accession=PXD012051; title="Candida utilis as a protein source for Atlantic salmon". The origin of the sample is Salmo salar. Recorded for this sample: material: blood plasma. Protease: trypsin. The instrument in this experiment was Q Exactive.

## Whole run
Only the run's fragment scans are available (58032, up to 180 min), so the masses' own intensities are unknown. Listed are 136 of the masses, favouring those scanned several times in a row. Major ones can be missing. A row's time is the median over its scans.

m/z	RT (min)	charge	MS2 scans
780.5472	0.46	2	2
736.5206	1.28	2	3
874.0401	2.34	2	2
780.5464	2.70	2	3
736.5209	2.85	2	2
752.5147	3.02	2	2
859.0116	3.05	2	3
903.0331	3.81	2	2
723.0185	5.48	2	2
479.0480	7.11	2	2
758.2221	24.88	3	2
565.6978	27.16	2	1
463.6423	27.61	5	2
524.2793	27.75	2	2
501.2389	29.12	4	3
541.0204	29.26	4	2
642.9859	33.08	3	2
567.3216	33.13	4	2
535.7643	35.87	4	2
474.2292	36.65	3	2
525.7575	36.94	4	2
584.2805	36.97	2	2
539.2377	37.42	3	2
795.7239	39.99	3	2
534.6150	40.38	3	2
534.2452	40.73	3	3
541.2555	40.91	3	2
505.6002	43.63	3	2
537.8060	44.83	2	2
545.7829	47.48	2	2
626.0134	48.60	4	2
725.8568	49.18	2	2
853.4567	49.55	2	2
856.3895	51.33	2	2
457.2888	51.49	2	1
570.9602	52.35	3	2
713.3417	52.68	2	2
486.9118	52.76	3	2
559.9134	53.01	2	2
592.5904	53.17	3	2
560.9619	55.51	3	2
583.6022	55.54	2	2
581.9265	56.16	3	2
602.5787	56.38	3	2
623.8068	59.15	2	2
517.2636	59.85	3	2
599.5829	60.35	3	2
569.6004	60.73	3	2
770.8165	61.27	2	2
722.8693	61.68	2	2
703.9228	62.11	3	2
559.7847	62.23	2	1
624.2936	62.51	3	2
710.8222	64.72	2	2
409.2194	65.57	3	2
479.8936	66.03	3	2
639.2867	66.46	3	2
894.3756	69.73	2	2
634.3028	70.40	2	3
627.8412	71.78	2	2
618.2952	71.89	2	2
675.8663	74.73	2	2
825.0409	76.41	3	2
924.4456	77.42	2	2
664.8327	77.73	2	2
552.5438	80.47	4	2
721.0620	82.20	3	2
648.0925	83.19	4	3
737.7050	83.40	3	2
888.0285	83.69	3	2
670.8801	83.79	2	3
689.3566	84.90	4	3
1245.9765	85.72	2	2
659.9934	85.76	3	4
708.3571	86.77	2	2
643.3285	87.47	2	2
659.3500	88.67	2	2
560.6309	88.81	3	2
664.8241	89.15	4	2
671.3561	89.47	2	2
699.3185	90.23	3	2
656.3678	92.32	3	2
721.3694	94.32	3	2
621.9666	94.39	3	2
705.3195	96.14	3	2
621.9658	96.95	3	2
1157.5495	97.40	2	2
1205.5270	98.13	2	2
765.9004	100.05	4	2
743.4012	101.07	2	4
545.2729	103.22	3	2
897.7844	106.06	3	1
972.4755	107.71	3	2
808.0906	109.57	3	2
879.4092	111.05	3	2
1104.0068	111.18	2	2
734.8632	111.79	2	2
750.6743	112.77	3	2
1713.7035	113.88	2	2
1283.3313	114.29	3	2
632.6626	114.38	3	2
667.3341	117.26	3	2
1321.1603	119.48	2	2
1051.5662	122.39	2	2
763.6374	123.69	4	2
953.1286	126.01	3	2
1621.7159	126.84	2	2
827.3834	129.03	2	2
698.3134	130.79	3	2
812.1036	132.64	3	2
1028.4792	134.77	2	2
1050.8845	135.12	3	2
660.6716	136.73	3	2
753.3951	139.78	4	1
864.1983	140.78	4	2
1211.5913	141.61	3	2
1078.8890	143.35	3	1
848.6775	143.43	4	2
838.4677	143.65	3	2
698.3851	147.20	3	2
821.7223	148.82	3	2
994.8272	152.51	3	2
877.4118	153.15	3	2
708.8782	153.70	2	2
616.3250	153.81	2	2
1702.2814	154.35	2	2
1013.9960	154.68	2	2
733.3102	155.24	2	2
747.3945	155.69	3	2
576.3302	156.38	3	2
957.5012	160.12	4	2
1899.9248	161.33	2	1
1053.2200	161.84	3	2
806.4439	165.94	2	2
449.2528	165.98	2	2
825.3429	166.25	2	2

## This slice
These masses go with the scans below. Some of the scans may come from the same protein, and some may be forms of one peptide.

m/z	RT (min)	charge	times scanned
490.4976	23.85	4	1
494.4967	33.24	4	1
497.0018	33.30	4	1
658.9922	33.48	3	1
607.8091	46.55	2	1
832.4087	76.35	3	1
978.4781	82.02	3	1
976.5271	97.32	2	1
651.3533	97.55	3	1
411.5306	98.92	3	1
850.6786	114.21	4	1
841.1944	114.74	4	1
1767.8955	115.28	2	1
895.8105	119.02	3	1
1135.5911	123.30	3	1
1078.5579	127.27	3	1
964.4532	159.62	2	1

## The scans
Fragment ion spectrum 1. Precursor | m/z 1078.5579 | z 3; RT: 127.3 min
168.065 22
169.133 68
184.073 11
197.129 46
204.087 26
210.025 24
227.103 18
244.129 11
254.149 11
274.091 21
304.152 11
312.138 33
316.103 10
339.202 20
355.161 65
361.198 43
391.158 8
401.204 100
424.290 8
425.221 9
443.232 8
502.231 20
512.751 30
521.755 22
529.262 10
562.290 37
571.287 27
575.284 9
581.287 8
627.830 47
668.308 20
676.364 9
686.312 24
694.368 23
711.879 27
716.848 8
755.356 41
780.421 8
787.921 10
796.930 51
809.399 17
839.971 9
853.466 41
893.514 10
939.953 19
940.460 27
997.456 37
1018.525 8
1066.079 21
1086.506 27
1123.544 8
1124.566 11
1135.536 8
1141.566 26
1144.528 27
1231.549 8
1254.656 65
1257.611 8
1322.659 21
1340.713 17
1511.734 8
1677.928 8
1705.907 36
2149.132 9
Interpreted peaks: y4 (401.20); int PV-CO (169.13); int PEQ (355.16); b12 (1254.66); b16++ (796.93); b12++ (627.83); int PV (197.13); y7 (755.36); b17++ (853.47); b11-H2O++ (562.29); b17 (1705.91); b10-H2O++ (512.75); b14++ (711.88); y10 (1086.51); b11++ (571.29); b11 (1141.57); int PSFPEQ (686.31); b10++ (521.76); b21-NH3++ (1066.08); int PALG (339.20); int FPEQ (502.23); int PE (227.10); b11-NH3 (1124.57); y3 (304.15); int PVG (254.15); y5 (529.26); b16-H2O++ (787.92); b13++ (676.36); y14-NH3 (1511.73); int LPMT (443.23); b11-H2O (1123.54)
Peptide call: SHHPPQGTVTVLPALGLPMTLPSFPEQPVGE (90%)
Protein: Fetuin B (fetub, A0A1S3KK24)

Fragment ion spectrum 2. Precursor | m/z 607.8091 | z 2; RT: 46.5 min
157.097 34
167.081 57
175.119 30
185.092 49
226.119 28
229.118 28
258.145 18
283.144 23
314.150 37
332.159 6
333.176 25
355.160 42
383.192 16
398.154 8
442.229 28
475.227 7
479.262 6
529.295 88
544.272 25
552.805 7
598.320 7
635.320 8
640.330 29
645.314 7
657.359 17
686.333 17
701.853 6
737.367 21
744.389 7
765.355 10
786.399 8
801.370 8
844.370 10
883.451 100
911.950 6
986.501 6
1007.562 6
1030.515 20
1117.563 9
Interpreted peaks: y8 (883.45); y5 (529.30); b2-H2O (167.08); b2 (185.09); int PEQ (355.16); b3-H2O (314.15); a2 (157.10); y6-NH3 (640.33); int QP (226.12); y8++ (442.23); y3 (333.18); y9 (1030.52); y2-H2O (258.15); y6 (657.36); int PVGE (383.19); b7-H2O (765.36); y10 (1117.56); y7 (786.40); b3 (332.16)
Peptide call: PSFPEQPVGEK (99%)
Protein: Fetuin B (fetub, A0A1S3KK24)

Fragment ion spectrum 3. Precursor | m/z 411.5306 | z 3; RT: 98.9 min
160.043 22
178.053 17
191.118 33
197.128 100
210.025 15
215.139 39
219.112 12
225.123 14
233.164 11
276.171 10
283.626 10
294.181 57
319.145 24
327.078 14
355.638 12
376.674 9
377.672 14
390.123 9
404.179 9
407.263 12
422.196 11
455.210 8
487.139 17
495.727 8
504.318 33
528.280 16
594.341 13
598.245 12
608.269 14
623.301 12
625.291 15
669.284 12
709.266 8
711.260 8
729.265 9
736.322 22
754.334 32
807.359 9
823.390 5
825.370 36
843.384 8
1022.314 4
Interpreted peaks: y2 (294.18); a2 (215.14); y7-H2O (825.37); y4 (504.32); y6-H2O (754.33); int FAE(al)D (487.14); b2-H2O (225.12); y6-H2O++ (377.67); y3 (407.26); y7++ (422.20); y2-H2O (276.17); b6 (729.27); b6-H2O (711.26); y7 (843.38); y8++ (495.73)
Peptide call: ELFAEDPLFK plus an aluminium ion in place of three protons (+23.958 Da), site not determined (90%)
Protein: Fetuin B (fetub, A0A1S3KK24)

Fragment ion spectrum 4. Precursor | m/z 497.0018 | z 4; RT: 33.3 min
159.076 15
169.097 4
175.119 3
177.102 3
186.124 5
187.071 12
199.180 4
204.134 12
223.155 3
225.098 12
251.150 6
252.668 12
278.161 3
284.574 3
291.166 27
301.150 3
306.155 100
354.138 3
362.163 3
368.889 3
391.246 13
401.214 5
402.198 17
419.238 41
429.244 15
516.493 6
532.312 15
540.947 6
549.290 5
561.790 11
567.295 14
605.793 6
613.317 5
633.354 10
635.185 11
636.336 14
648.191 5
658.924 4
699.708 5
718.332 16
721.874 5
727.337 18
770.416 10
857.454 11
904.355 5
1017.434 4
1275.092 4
Interpreted peaks: b3 (306.16); b4 (419.24); y3 (291.17); b14++ (727.34); y4-NH3 (402.20); b14-H2O++ (718.33); int GE-CO (159.08); y5 (532.31); a4 (391.25); int HS (225.10); int GE (187.07); y2 (204.13); y8 (857.45); y6 (633.35); y7 (770.42); y11++ (605.79); int HL (251.15); y4-H2O (401.21); y2-H2O (186.12); b2 (169.10); int HL-CO (223.16); a3 (278.16); int TDH (354.14)
Peptide call: (+26)-AAHLLGGETDHSHTLQSGK (90%)
Protein: Fetuin B (fetub, A0A1S3KK24)

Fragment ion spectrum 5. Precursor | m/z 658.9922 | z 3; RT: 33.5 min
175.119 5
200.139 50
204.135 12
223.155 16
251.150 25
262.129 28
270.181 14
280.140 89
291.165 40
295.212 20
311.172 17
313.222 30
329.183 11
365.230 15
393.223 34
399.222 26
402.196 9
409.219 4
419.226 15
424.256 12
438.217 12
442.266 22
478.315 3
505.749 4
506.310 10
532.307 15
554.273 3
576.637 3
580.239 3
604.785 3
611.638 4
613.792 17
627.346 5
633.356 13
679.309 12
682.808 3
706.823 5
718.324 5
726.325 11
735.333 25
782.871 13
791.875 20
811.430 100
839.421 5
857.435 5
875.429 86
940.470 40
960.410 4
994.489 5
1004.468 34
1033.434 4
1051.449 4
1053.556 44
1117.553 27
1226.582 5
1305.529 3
Compared with scan 4, the neutral mass is about 10.02 Da lighter. The peaks in common include scan 4's y2, y3, y5, y6 and y8.
Interpreted peaks: b3 (280.14); y3 (291.17); b4 (393.22); b3-H2O (262.13); y14++ (735.33); y15++ (791.88); y11++ (613.79); int LQS-H2O (311.17); a4 (365.23); y4 (419.23); y5 (532.31); y15-H2O++ (782.87); y6 (633.36); y2 (204.14); y14-H2O++ (726.33); int LQS (329.18); b5 (506.31); y4-NH3 (402.20); y8 (857.44); y13++ (706.82); y11 (1226.58); y9++ (505.75); y11-H2O++ (604.79); a5 (478.32)
Peptide call: AAHLLGGETDH(ox)SHTLQSGK (65%)
Protein: Fetuin B (fetub, A0A1S3KK24), if the peptide is right

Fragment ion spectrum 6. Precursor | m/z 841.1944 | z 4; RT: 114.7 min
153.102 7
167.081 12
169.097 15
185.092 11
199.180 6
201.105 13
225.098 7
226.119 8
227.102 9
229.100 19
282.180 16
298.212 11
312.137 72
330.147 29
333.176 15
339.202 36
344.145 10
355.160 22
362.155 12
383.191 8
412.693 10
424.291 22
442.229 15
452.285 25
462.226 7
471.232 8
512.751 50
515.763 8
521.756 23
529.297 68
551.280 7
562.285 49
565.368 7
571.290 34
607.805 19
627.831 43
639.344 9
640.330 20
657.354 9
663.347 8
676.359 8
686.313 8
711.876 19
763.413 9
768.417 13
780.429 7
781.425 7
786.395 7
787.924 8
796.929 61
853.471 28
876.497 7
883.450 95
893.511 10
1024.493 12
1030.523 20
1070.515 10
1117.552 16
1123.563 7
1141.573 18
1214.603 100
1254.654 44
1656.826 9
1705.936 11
Compared with scan 1, this peptide measures about 128.10 Da heavier. The peaks in common include that scan's b11++, b12, b12++, b13++, b14++, b16++, b17 and b17++. Moved by the same mass: scan 1's y4 to 529.30 (y5 here), y5 to 657.35 (y6 here), y7 to 883.45 (y8 here), y10 to 1214.60 (y11 here).
Interpreted peaks: y11 (1214.60); y8 (883.45); int PMT-H2O (312.14); y5 (529.30); b16++ (796.93); b10-H2O++ (512.75); b11-H2O++ (562.29); b12 (1254.65); b12++ (627.83); int PALG (339.20); b11++ (571.29); int PMT (330.15); b17++ (853.47); int PALGL (452.29); b10++ (521.76); int PEQ (355.16); y6-NH3 (640.33); y9 (1030.52); int PM (229.10); y11++ (607.81); b14++ (711.88); b11 (1141.57); y10 (1117.55); int LPA (282.18); y8++ (442.23); y3 (333.18); int PA (169.10); int PM-CO (201.11); b15++ (768.42); int PS-H2O (167.08); b10-H2O (1024.49); b3 (362.16); int PS (185.09); b17 (1705.94); b3-H2O (344.15); b8-H2O++ (412.69); y6 (657.35); int PE (227.10); y6-H2O (639.34); y15 (1656.83); int PVGE (383.19); int PSFPEQ (686.31); b13++ (676.36); y9++ (515.76); b9++ (471.23); b16-H2O++ (787.92); int PQ (226.12); b11-H2O (1123.56); int PEQPV (551.28); b2 (225.10); b9-H2O++ (462.23); y7 (786.40)
Peptide call: SHHPPQGTVTVLPALGLPMTLPSFPEQPVGEK (99%)
Protein: Fetuin B (fetub, A0A1S3KK24)

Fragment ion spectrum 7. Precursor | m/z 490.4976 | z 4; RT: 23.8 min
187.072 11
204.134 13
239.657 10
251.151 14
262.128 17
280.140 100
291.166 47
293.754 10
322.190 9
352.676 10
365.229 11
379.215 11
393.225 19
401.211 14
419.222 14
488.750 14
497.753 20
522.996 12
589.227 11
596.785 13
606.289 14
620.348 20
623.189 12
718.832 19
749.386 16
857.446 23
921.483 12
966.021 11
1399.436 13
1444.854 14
Compared with scan 4, the neutral mass is about 26.02 Da lighter. Recurring here: scan 4's y2, y3 and y8. Shifted by that mass: scan 4's b3 to 280.14, b4 to 393.23.
Interpreted peaks: b3 (280.14); y3 (291.17); y8 (857.45); b7 (620.35); y9++ (497.75); b4 (393.23); y14-NH3++ (718.83); b3-H2O (262.13); b8 (749.39); y9-H2O++ (488.75); y4-H2O (401.21); y4 (419.22); int HL (251.15); y11-H2O++ (596.79); y2 (204.13); int GE (187.07); a4 (365.23)
Peptide call: AAHLLGGETDHSHTLQSGK (99%)
Protein: Fetuin B (fetub, A0A1S3KK24)

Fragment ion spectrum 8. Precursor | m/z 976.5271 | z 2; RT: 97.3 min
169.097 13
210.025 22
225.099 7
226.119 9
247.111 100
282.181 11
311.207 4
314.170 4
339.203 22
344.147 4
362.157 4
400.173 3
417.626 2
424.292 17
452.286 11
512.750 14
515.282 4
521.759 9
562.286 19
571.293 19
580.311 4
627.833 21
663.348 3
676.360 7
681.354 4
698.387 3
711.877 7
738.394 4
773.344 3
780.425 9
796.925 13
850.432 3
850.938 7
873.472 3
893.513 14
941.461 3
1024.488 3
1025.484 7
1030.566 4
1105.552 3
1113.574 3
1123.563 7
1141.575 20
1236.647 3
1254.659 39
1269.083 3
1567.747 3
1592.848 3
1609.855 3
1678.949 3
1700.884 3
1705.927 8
Against scan 1, this peptide measures about 1281.61 Da lighter. Shared peaks include that scan's b11, b11++, b12, b12++, b13++, b14++, b16++ and b17.
Interpreted peaks: y2 (247.11); b12 (1254.66); int PALG (339.20); b12++ (627.83); b11 (1141.58); b11-H2O++ (562.29); b11++ (571.29); b10-H2O++ (512.75); int PA (169.10); b16++ (796.93); int PALGL (452.29); int LPA (282.18); b10++ (521.76); int PQ (226.12); b17 (1705.93); b14++ (711.88); b2 (225.10); b11-H2O (1123.56); b13++ (676.36); b10-NH3 (1025.48); b3 (362.16); int PPQGTV (580.31); b3-H2O (344.15); y7 (698.39); b16 (1592.85); b10-H2O (1024.49); b9 (941.46); b12-H2O (1236.65); a11 (1113.57)
Peptide call: SHHPPQGTVTVLPALGLPM (99%)
Protein: Fetuin B (fetub, A0A1S3KK24)

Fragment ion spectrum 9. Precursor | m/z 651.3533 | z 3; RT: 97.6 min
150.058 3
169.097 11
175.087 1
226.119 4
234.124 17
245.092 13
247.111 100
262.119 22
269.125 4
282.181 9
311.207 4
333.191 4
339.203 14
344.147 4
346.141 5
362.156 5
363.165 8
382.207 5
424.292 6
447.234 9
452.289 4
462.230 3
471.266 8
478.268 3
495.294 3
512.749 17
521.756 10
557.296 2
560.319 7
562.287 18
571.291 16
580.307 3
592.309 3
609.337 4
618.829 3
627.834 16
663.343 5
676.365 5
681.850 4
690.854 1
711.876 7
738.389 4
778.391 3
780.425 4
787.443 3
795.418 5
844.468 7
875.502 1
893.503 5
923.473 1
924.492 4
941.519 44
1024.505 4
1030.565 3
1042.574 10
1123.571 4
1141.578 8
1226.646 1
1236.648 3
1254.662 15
The same neutral mass as scan 8, at another charge and at about the same time. Recurring here: scan 8's b10++, b11, b11++, b12, b12++, b13++, b14++ and y2.
Interpreted peaks: y2 (247.11); b11-H2O++ (562.29); b10-H2O++ (512.75); b12++ (627.83); b11++ (571.29); b12 (1254.66); int PALG (339.20); int PA (169.10); b10++ (521.76); int LPA (282.18); b11 (1141.58); b17-H2O++ (844.47); b14++ (711.88); b3 (362.16); b13++ (676.37); y18-NH3++ (924.49); b11-H2O (1123.57); b3-H2O (344.15); int PQ (226.12); b10-H2O (1024.51); int PALGL (452.29); b9-H2O++ (462.23); b12-H2O++ (618.83); int PPQGTV (580.31); b12-H2O (1236.65); y1 (150.06)
Peptide call: SHHPPQGTVTVLPALGLPM (90%)
Protein: Fetuin B (fetub, A0A1S3KK24)

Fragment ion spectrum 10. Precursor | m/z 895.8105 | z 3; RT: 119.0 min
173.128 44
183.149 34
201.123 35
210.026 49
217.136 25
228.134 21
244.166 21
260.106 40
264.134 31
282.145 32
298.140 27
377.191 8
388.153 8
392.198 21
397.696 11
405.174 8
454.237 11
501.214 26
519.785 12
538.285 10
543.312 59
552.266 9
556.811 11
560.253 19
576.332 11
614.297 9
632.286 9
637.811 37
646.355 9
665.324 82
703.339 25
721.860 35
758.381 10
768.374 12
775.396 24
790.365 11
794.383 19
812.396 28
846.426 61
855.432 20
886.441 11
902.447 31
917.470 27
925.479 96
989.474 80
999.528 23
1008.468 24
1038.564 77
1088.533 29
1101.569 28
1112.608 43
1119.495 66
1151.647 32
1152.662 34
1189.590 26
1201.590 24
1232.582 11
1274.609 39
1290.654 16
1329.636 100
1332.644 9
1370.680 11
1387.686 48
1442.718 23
Interpreted peaks: b9 (925.48); y9 (989.47); b10 (1038.56); y5 (543.31); y13 (1387.69); a2 (183.15); b11 (1151.65); y8 (902.45); y10 (1088.53); b8 (812.40); int PAE (298.14); y11 (1189.59); int PGMSQ (501.21); y6 (703.34); b8-H2O (794.38); b6 (614.30)
Peptide call: IPGMSQPTILLFPTTVSAQC(cam)PAEVK (90%)
Protein: Fetuin B (fetub, A0A1S3KK24)

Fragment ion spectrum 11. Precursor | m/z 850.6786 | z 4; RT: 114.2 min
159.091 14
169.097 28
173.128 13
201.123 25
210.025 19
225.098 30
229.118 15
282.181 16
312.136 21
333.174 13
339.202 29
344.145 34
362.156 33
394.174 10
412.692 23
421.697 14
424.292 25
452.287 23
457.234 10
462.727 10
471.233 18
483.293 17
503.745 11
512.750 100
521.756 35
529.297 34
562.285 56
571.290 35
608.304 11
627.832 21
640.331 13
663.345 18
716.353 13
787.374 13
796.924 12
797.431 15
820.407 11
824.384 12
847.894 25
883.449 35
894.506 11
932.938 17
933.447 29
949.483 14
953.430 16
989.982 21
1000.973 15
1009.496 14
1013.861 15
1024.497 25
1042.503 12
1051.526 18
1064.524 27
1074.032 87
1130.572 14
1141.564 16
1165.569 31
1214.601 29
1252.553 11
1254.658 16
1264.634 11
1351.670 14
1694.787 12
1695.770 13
Interpreted peaks: b10-H2O++ (512.75); b11-H2O++ (562.29); b10++ (521.76); b11++ (571.29); b3-H2O (344.15); y5 (529.30); b3 (362.16); b2 (225.10); y17++ isotope (933.45); int PALG (339.20); int PA (169.10); y20-H2O++ (1064.52); y15++ (847.89); int TV (201.12); b10-H2O (1024.50); int PALGL (452.29); b8-H2O++ (412.69); b12++ (627.83); b9++ (471.23); y17++ (932.94); int LPA (282.18); b11 (1141.56); b12 (1254.66); b16++ isotope (797.43); b8++ (421.70); int TV-CO (173.13); y3 (333.17); y6-NH3 (640.33); b10 (1042.50); b16++ (796.92); b8-H2O (824.38); y15 (1694.79); y11 (1252.55)
Peptide call: SHHPPQGTVTVLPALGLPMTLPSFPEQPVGEK and a calcium ion in place of two protons (+37.947 Da), position not fixed by the fragments (40%)
Protein: Fetuin B (fetub, A0A1S3KK24), if the peptide is right

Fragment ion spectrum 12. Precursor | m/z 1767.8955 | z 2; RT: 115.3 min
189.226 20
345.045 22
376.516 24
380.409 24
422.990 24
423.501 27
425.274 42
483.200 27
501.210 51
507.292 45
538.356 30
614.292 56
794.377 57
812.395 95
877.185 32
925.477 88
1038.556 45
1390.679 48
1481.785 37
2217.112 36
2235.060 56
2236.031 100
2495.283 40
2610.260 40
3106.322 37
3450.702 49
Interpreted peaks: b8 (812.40); b9 (925.48); b8-H2O (794.38); y20 (2235.06); b6 (614.29); int PGMSQ (501.21); y12 (1390.68); y4 (507.29); b10 (1038.56); int PTIL (425.27); int PTILL (538.36)
Peptide call: IPGMSQPTILLFPTTVSAQC(cam)PAEVKDEDNFVK picked at isotope +2 (60%)
Protein: Fetuin B (fetub, A0A1S3KK24), if the peptide is right

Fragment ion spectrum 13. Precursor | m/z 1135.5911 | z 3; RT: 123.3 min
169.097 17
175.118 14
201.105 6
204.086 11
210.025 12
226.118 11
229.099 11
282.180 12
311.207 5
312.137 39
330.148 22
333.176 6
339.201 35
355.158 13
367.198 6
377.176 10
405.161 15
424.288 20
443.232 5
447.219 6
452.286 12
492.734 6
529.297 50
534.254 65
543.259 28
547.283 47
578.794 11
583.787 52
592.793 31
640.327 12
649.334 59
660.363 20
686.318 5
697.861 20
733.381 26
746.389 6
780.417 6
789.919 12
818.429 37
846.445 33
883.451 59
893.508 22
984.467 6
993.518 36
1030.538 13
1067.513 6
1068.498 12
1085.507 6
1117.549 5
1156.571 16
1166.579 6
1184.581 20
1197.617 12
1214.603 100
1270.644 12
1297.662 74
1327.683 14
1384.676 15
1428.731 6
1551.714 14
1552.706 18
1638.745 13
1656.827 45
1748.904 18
Interpreted peaks: y11 (1214.60); b12 (1297.66); b10-H2O++ (534.25); y8 (883.45); b12++ (649.33); b11-H2O++ (583.79); y5 (529.30); y15 (1656.83); int PMT-H2O (312.14); b16++ (818.43); int PALG (339.20); b11++ (592.79); b10++ (543.26); b14++ (733.38); int PMT (330.15); b11 (1184.58); b13++ (697.86); int PA (169.10); b3 (405.16); y12 (1327.68); b6-H2O++ (355.16); int LPA (282.18); y6-NH3 (640.33); b15++ (789.92); int PALGL (452.29); int PM (229.10); int PQ (226.12); y3 (333.18); y13 (1428.73); b9++ (492.73); b10 (1085.51); b9 (984.47); int PM-CO (201.11); y10 (1117.55); int PSFPEQ (686.32); int LPMT (443.23)
Peptide call: (carb)-SHHPPQGTVTVLPALGLPMTLPSFPEQPVGEK (40%)
Protein: Fetuin B (fetub, A0A1S3KK24), if the peptide is right

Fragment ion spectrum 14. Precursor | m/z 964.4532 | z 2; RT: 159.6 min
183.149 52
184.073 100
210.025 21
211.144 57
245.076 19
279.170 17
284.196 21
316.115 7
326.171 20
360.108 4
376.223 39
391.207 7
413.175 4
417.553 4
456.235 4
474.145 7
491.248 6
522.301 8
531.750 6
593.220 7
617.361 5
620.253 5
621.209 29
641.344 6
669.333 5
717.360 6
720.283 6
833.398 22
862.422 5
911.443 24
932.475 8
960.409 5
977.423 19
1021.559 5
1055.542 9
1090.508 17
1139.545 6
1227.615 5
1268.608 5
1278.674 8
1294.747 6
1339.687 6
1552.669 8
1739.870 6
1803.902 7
Interpreted peaks: y3 (376.22); b5 (621.21); y14-H2O++ (833.40); int DPL (326.17); b2 (245.08); b8 (977.42); y2 (279.17); b9 (1090.51); b13 (1552.67); a5 (593.22); int AED (316.12); b4 (474.15); y4 (491.25); b6 (720.28); b8-NH3 (960.41); b3 (360.11)
Peptide call: DEDNFVKELFAEDPLF (99%)
Protein: Fetuin B (fetub, A0A1S3KK24)

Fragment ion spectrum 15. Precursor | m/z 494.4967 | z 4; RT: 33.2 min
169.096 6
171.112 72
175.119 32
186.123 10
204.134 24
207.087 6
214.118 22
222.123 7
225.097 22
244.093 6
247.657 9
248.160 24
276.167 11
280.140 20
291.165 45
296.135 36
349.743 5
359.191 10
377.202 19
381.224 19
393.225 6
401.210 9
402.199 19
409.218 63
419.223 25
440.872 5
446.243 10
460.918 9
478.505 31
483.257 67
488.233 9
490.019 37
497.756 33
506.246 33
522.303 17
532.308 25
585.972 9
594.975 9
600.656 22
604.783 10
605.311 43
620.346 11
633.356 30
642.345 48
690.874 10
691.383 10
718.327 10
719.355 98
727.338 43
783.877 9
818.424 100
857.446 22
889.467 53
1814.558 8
Relative to scan 7, this peptide measures about 16.00 Da heavier. Recurring here: scan 7's y2, y3, y4, y8 and y9++. Shifted by that mass: scan 7's b3 to 296.14, b4 to 409.22.
Interpreted peaks: b4 (409.22); y3 (291.17); y14++ (727.34); b3 (296.14); y9++ (497.76); y6 (633.36); y5 (532.31); y4 (419.22); y2 (204.13); y8 (857.45); y4-NH3 (402.20); a4 (381.22); b5 (522.30); y14-H2O++ (718.33); y2-H2O (186.12); y4-H2O (401.21); y15++ (783.88); int GGE (244.09)
Peptide call: AAH(ox)LLGGETDHSHTLQSGK (70%)
Protein: Fetuin B (fetub, A0A1S3KK24), if the peptide is right

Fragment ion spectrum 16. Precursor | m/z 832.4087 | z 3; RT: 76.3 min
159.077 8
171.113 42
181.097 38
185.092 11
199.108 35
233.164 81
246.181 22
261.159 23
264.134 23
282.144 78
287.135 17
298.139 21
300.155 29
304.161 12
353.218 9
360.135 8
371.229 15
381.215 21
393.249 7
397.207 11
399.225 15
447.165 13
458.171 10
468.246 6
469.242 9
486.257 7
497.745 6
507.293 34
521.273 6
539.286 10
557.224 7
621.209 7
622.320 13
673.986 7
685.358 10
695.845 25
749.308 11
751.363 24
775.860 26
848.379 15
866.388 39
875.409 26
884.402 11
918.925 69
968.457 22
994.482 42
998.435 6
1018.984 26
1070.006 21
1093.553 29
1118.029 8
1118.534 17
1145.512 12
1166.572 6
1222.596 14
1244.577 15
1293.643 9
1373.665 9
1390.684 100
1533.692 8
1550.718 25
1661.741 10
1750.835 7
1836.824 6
Interpreted peaks: y12 (1390.68); a2 (233.16); int PTT-H2O (282.14); y16++ (918.93); int PT-CO (171.11); y8 (994.48); y7 (866.39); int PT-H2O (181.10); int PT (199.11); y4 (507.29); y9 (1093.55); int PTT (300.16); y13++ (775.86); y15++ (875.41); y18++ (1018.98); y13 (1550.72); y12++ (695.85); y6 (751.36); b2 (261.16); y17++ (968.46); y2 (246.18); int PAE (298.14); y20++ isotope (1118.53); int SAQ (287.14); int PTTV (399.23); y7-H2O (848.38); y10 (1222.60); y5 (622.32); int SAQC(cam) (447.17); int PAEV (397.21); int C(cam)PAE (458.17); y14-NH3 (1661.74); y11 (1293.64); y12-NH3 (1373.67); int AQC(cam) (360.14); y13-NH3 (1533.69); y20++ (1118.03); int SA (159.08); int PTTVS (486.26); y3 (393.25); y8++ (497.75)
Peptide call: LFPTTVSAQC(cam)PAEVKDEDNFVK (99%)
Protein: Fetuin B (fetub, A0A1S3KK24)

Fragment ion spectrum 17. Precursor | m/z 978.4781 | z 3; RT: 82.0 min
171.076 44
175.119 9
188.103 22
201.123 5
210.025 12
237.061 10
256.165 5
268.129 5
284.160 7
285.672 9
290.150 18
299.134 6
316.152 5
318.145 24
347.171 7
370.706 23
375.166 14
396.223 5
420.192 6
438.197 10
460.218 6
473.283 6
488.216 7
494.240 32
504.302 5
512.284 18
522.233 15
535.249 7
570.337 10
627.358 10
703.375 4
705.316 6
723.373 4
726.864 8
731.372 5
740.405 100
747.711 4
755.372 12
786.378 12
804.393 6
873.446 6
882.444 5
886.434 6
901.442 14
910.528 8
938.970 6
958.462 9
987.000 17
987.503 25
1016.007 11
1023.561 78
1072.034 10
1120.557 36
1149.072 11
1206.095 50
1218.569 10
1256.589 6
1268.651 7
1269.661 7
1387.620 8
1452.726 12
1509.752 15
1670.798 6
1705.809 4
Interpreted peaks: b16++ (987.50); y7 (901.44); b17++ (1016.01); y8 (958.46); b15++ (938.97)
Peptide call: QDRDDYVKIWLDQ(deam)VTPGLEHNFNK picked at isotope +2 (15%) or QDRDDYVKIWLDQVTPGLEHN(deam)FNK picked at isotope +2 (5%) or QDRDDYVKIWLDQVTPGLEHNFNK picked at isotope +3 (5%)
The 1 Da shift has two readings: isotope or deamidation.
Protein: Metalloendopeptidase (LOC106571464, A0A1S3MA64), if the peptide is right

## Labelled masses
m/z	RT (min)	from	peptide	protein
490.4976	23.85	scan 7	AAHLLGGETDHSHTLQSGK	fetub
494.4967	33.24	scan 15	AAH(ox)LLGGETDHSHTLQSGK (uncertain)	fetub, if the peptide is right
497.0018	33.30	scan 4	(+26)-AAHLLGGETDHSHTLQSGK	fetub
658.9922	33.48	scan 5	AAHLLGGETDH(ox)SHTLQSGK (uncertain)	fetub, if the peptide is right
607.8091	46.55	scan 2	PSFPEQPVGEK	fetub
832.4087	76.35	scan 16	LFPTTVSAQC(cam)PAEVKDEDNFVK	fetub
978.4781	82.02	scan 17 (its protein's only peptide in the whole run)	QDRDDYVKIWLDQ(deam)VTPGLEHNFNK picked at isotope +2 (only a guess)	Metalloendopeptidase (A0A1S3MA64), if the peptide is right (rests on one peptide)
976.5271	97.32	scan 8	SHHPPQGTVTVLPALGLPM	fetub
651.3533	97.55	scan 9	SHHPPQGTVTVLPALGLPM	fetub
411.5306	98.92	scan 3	ELFAEDPLFK, carrying an aluminium ion in place of three protons (+23.958 Da) at an undetermined site	fetub
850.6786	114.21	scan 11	SHHPPQGTVTVLPALGLPMTLPSFPEQPVGEK + a calcium ion in place of two protons (+37.947 Da) (site open) (only a guess)	fetub, if the peptide is right
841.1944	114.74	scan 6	SHHPPQGTVTVLPALGLPMTLPSFPEQPVGEK	fetub
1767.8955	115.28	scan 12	IPGMSQPTILLFPTTVSAQC(cam)PAEVKDEDNFVK picked at isotope +2 (uncertain)	fetub, if the peptide is right
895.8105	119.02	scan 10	IPGMSQPTILLFPTTVSAQC(cam)PAEVK	fetub
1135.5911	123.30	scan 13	(carb)-SHHPPQGTVTVLPALGLPMTLPSFPEQPVGEK (only a guess)	fetub, if the peptide is right
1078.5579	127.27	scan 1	SHHPPQGTVTVLPALGLPMTLPSFPEQPVGE	fetub
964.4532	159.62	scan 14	DEDNFVKELFAEDPLF	fetub

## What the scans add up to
- Scans 1, 2, 3, 4, 6, 7, 8, 9, 10, 14 and 16: 9 peptides of Fetuin B (fetub, A0A1S3KK24). These scans cover residues 265-283, 428-459 and 471-512 of its 515 residues. Scans 5, 11, 12, 13 and 15 may belong here too.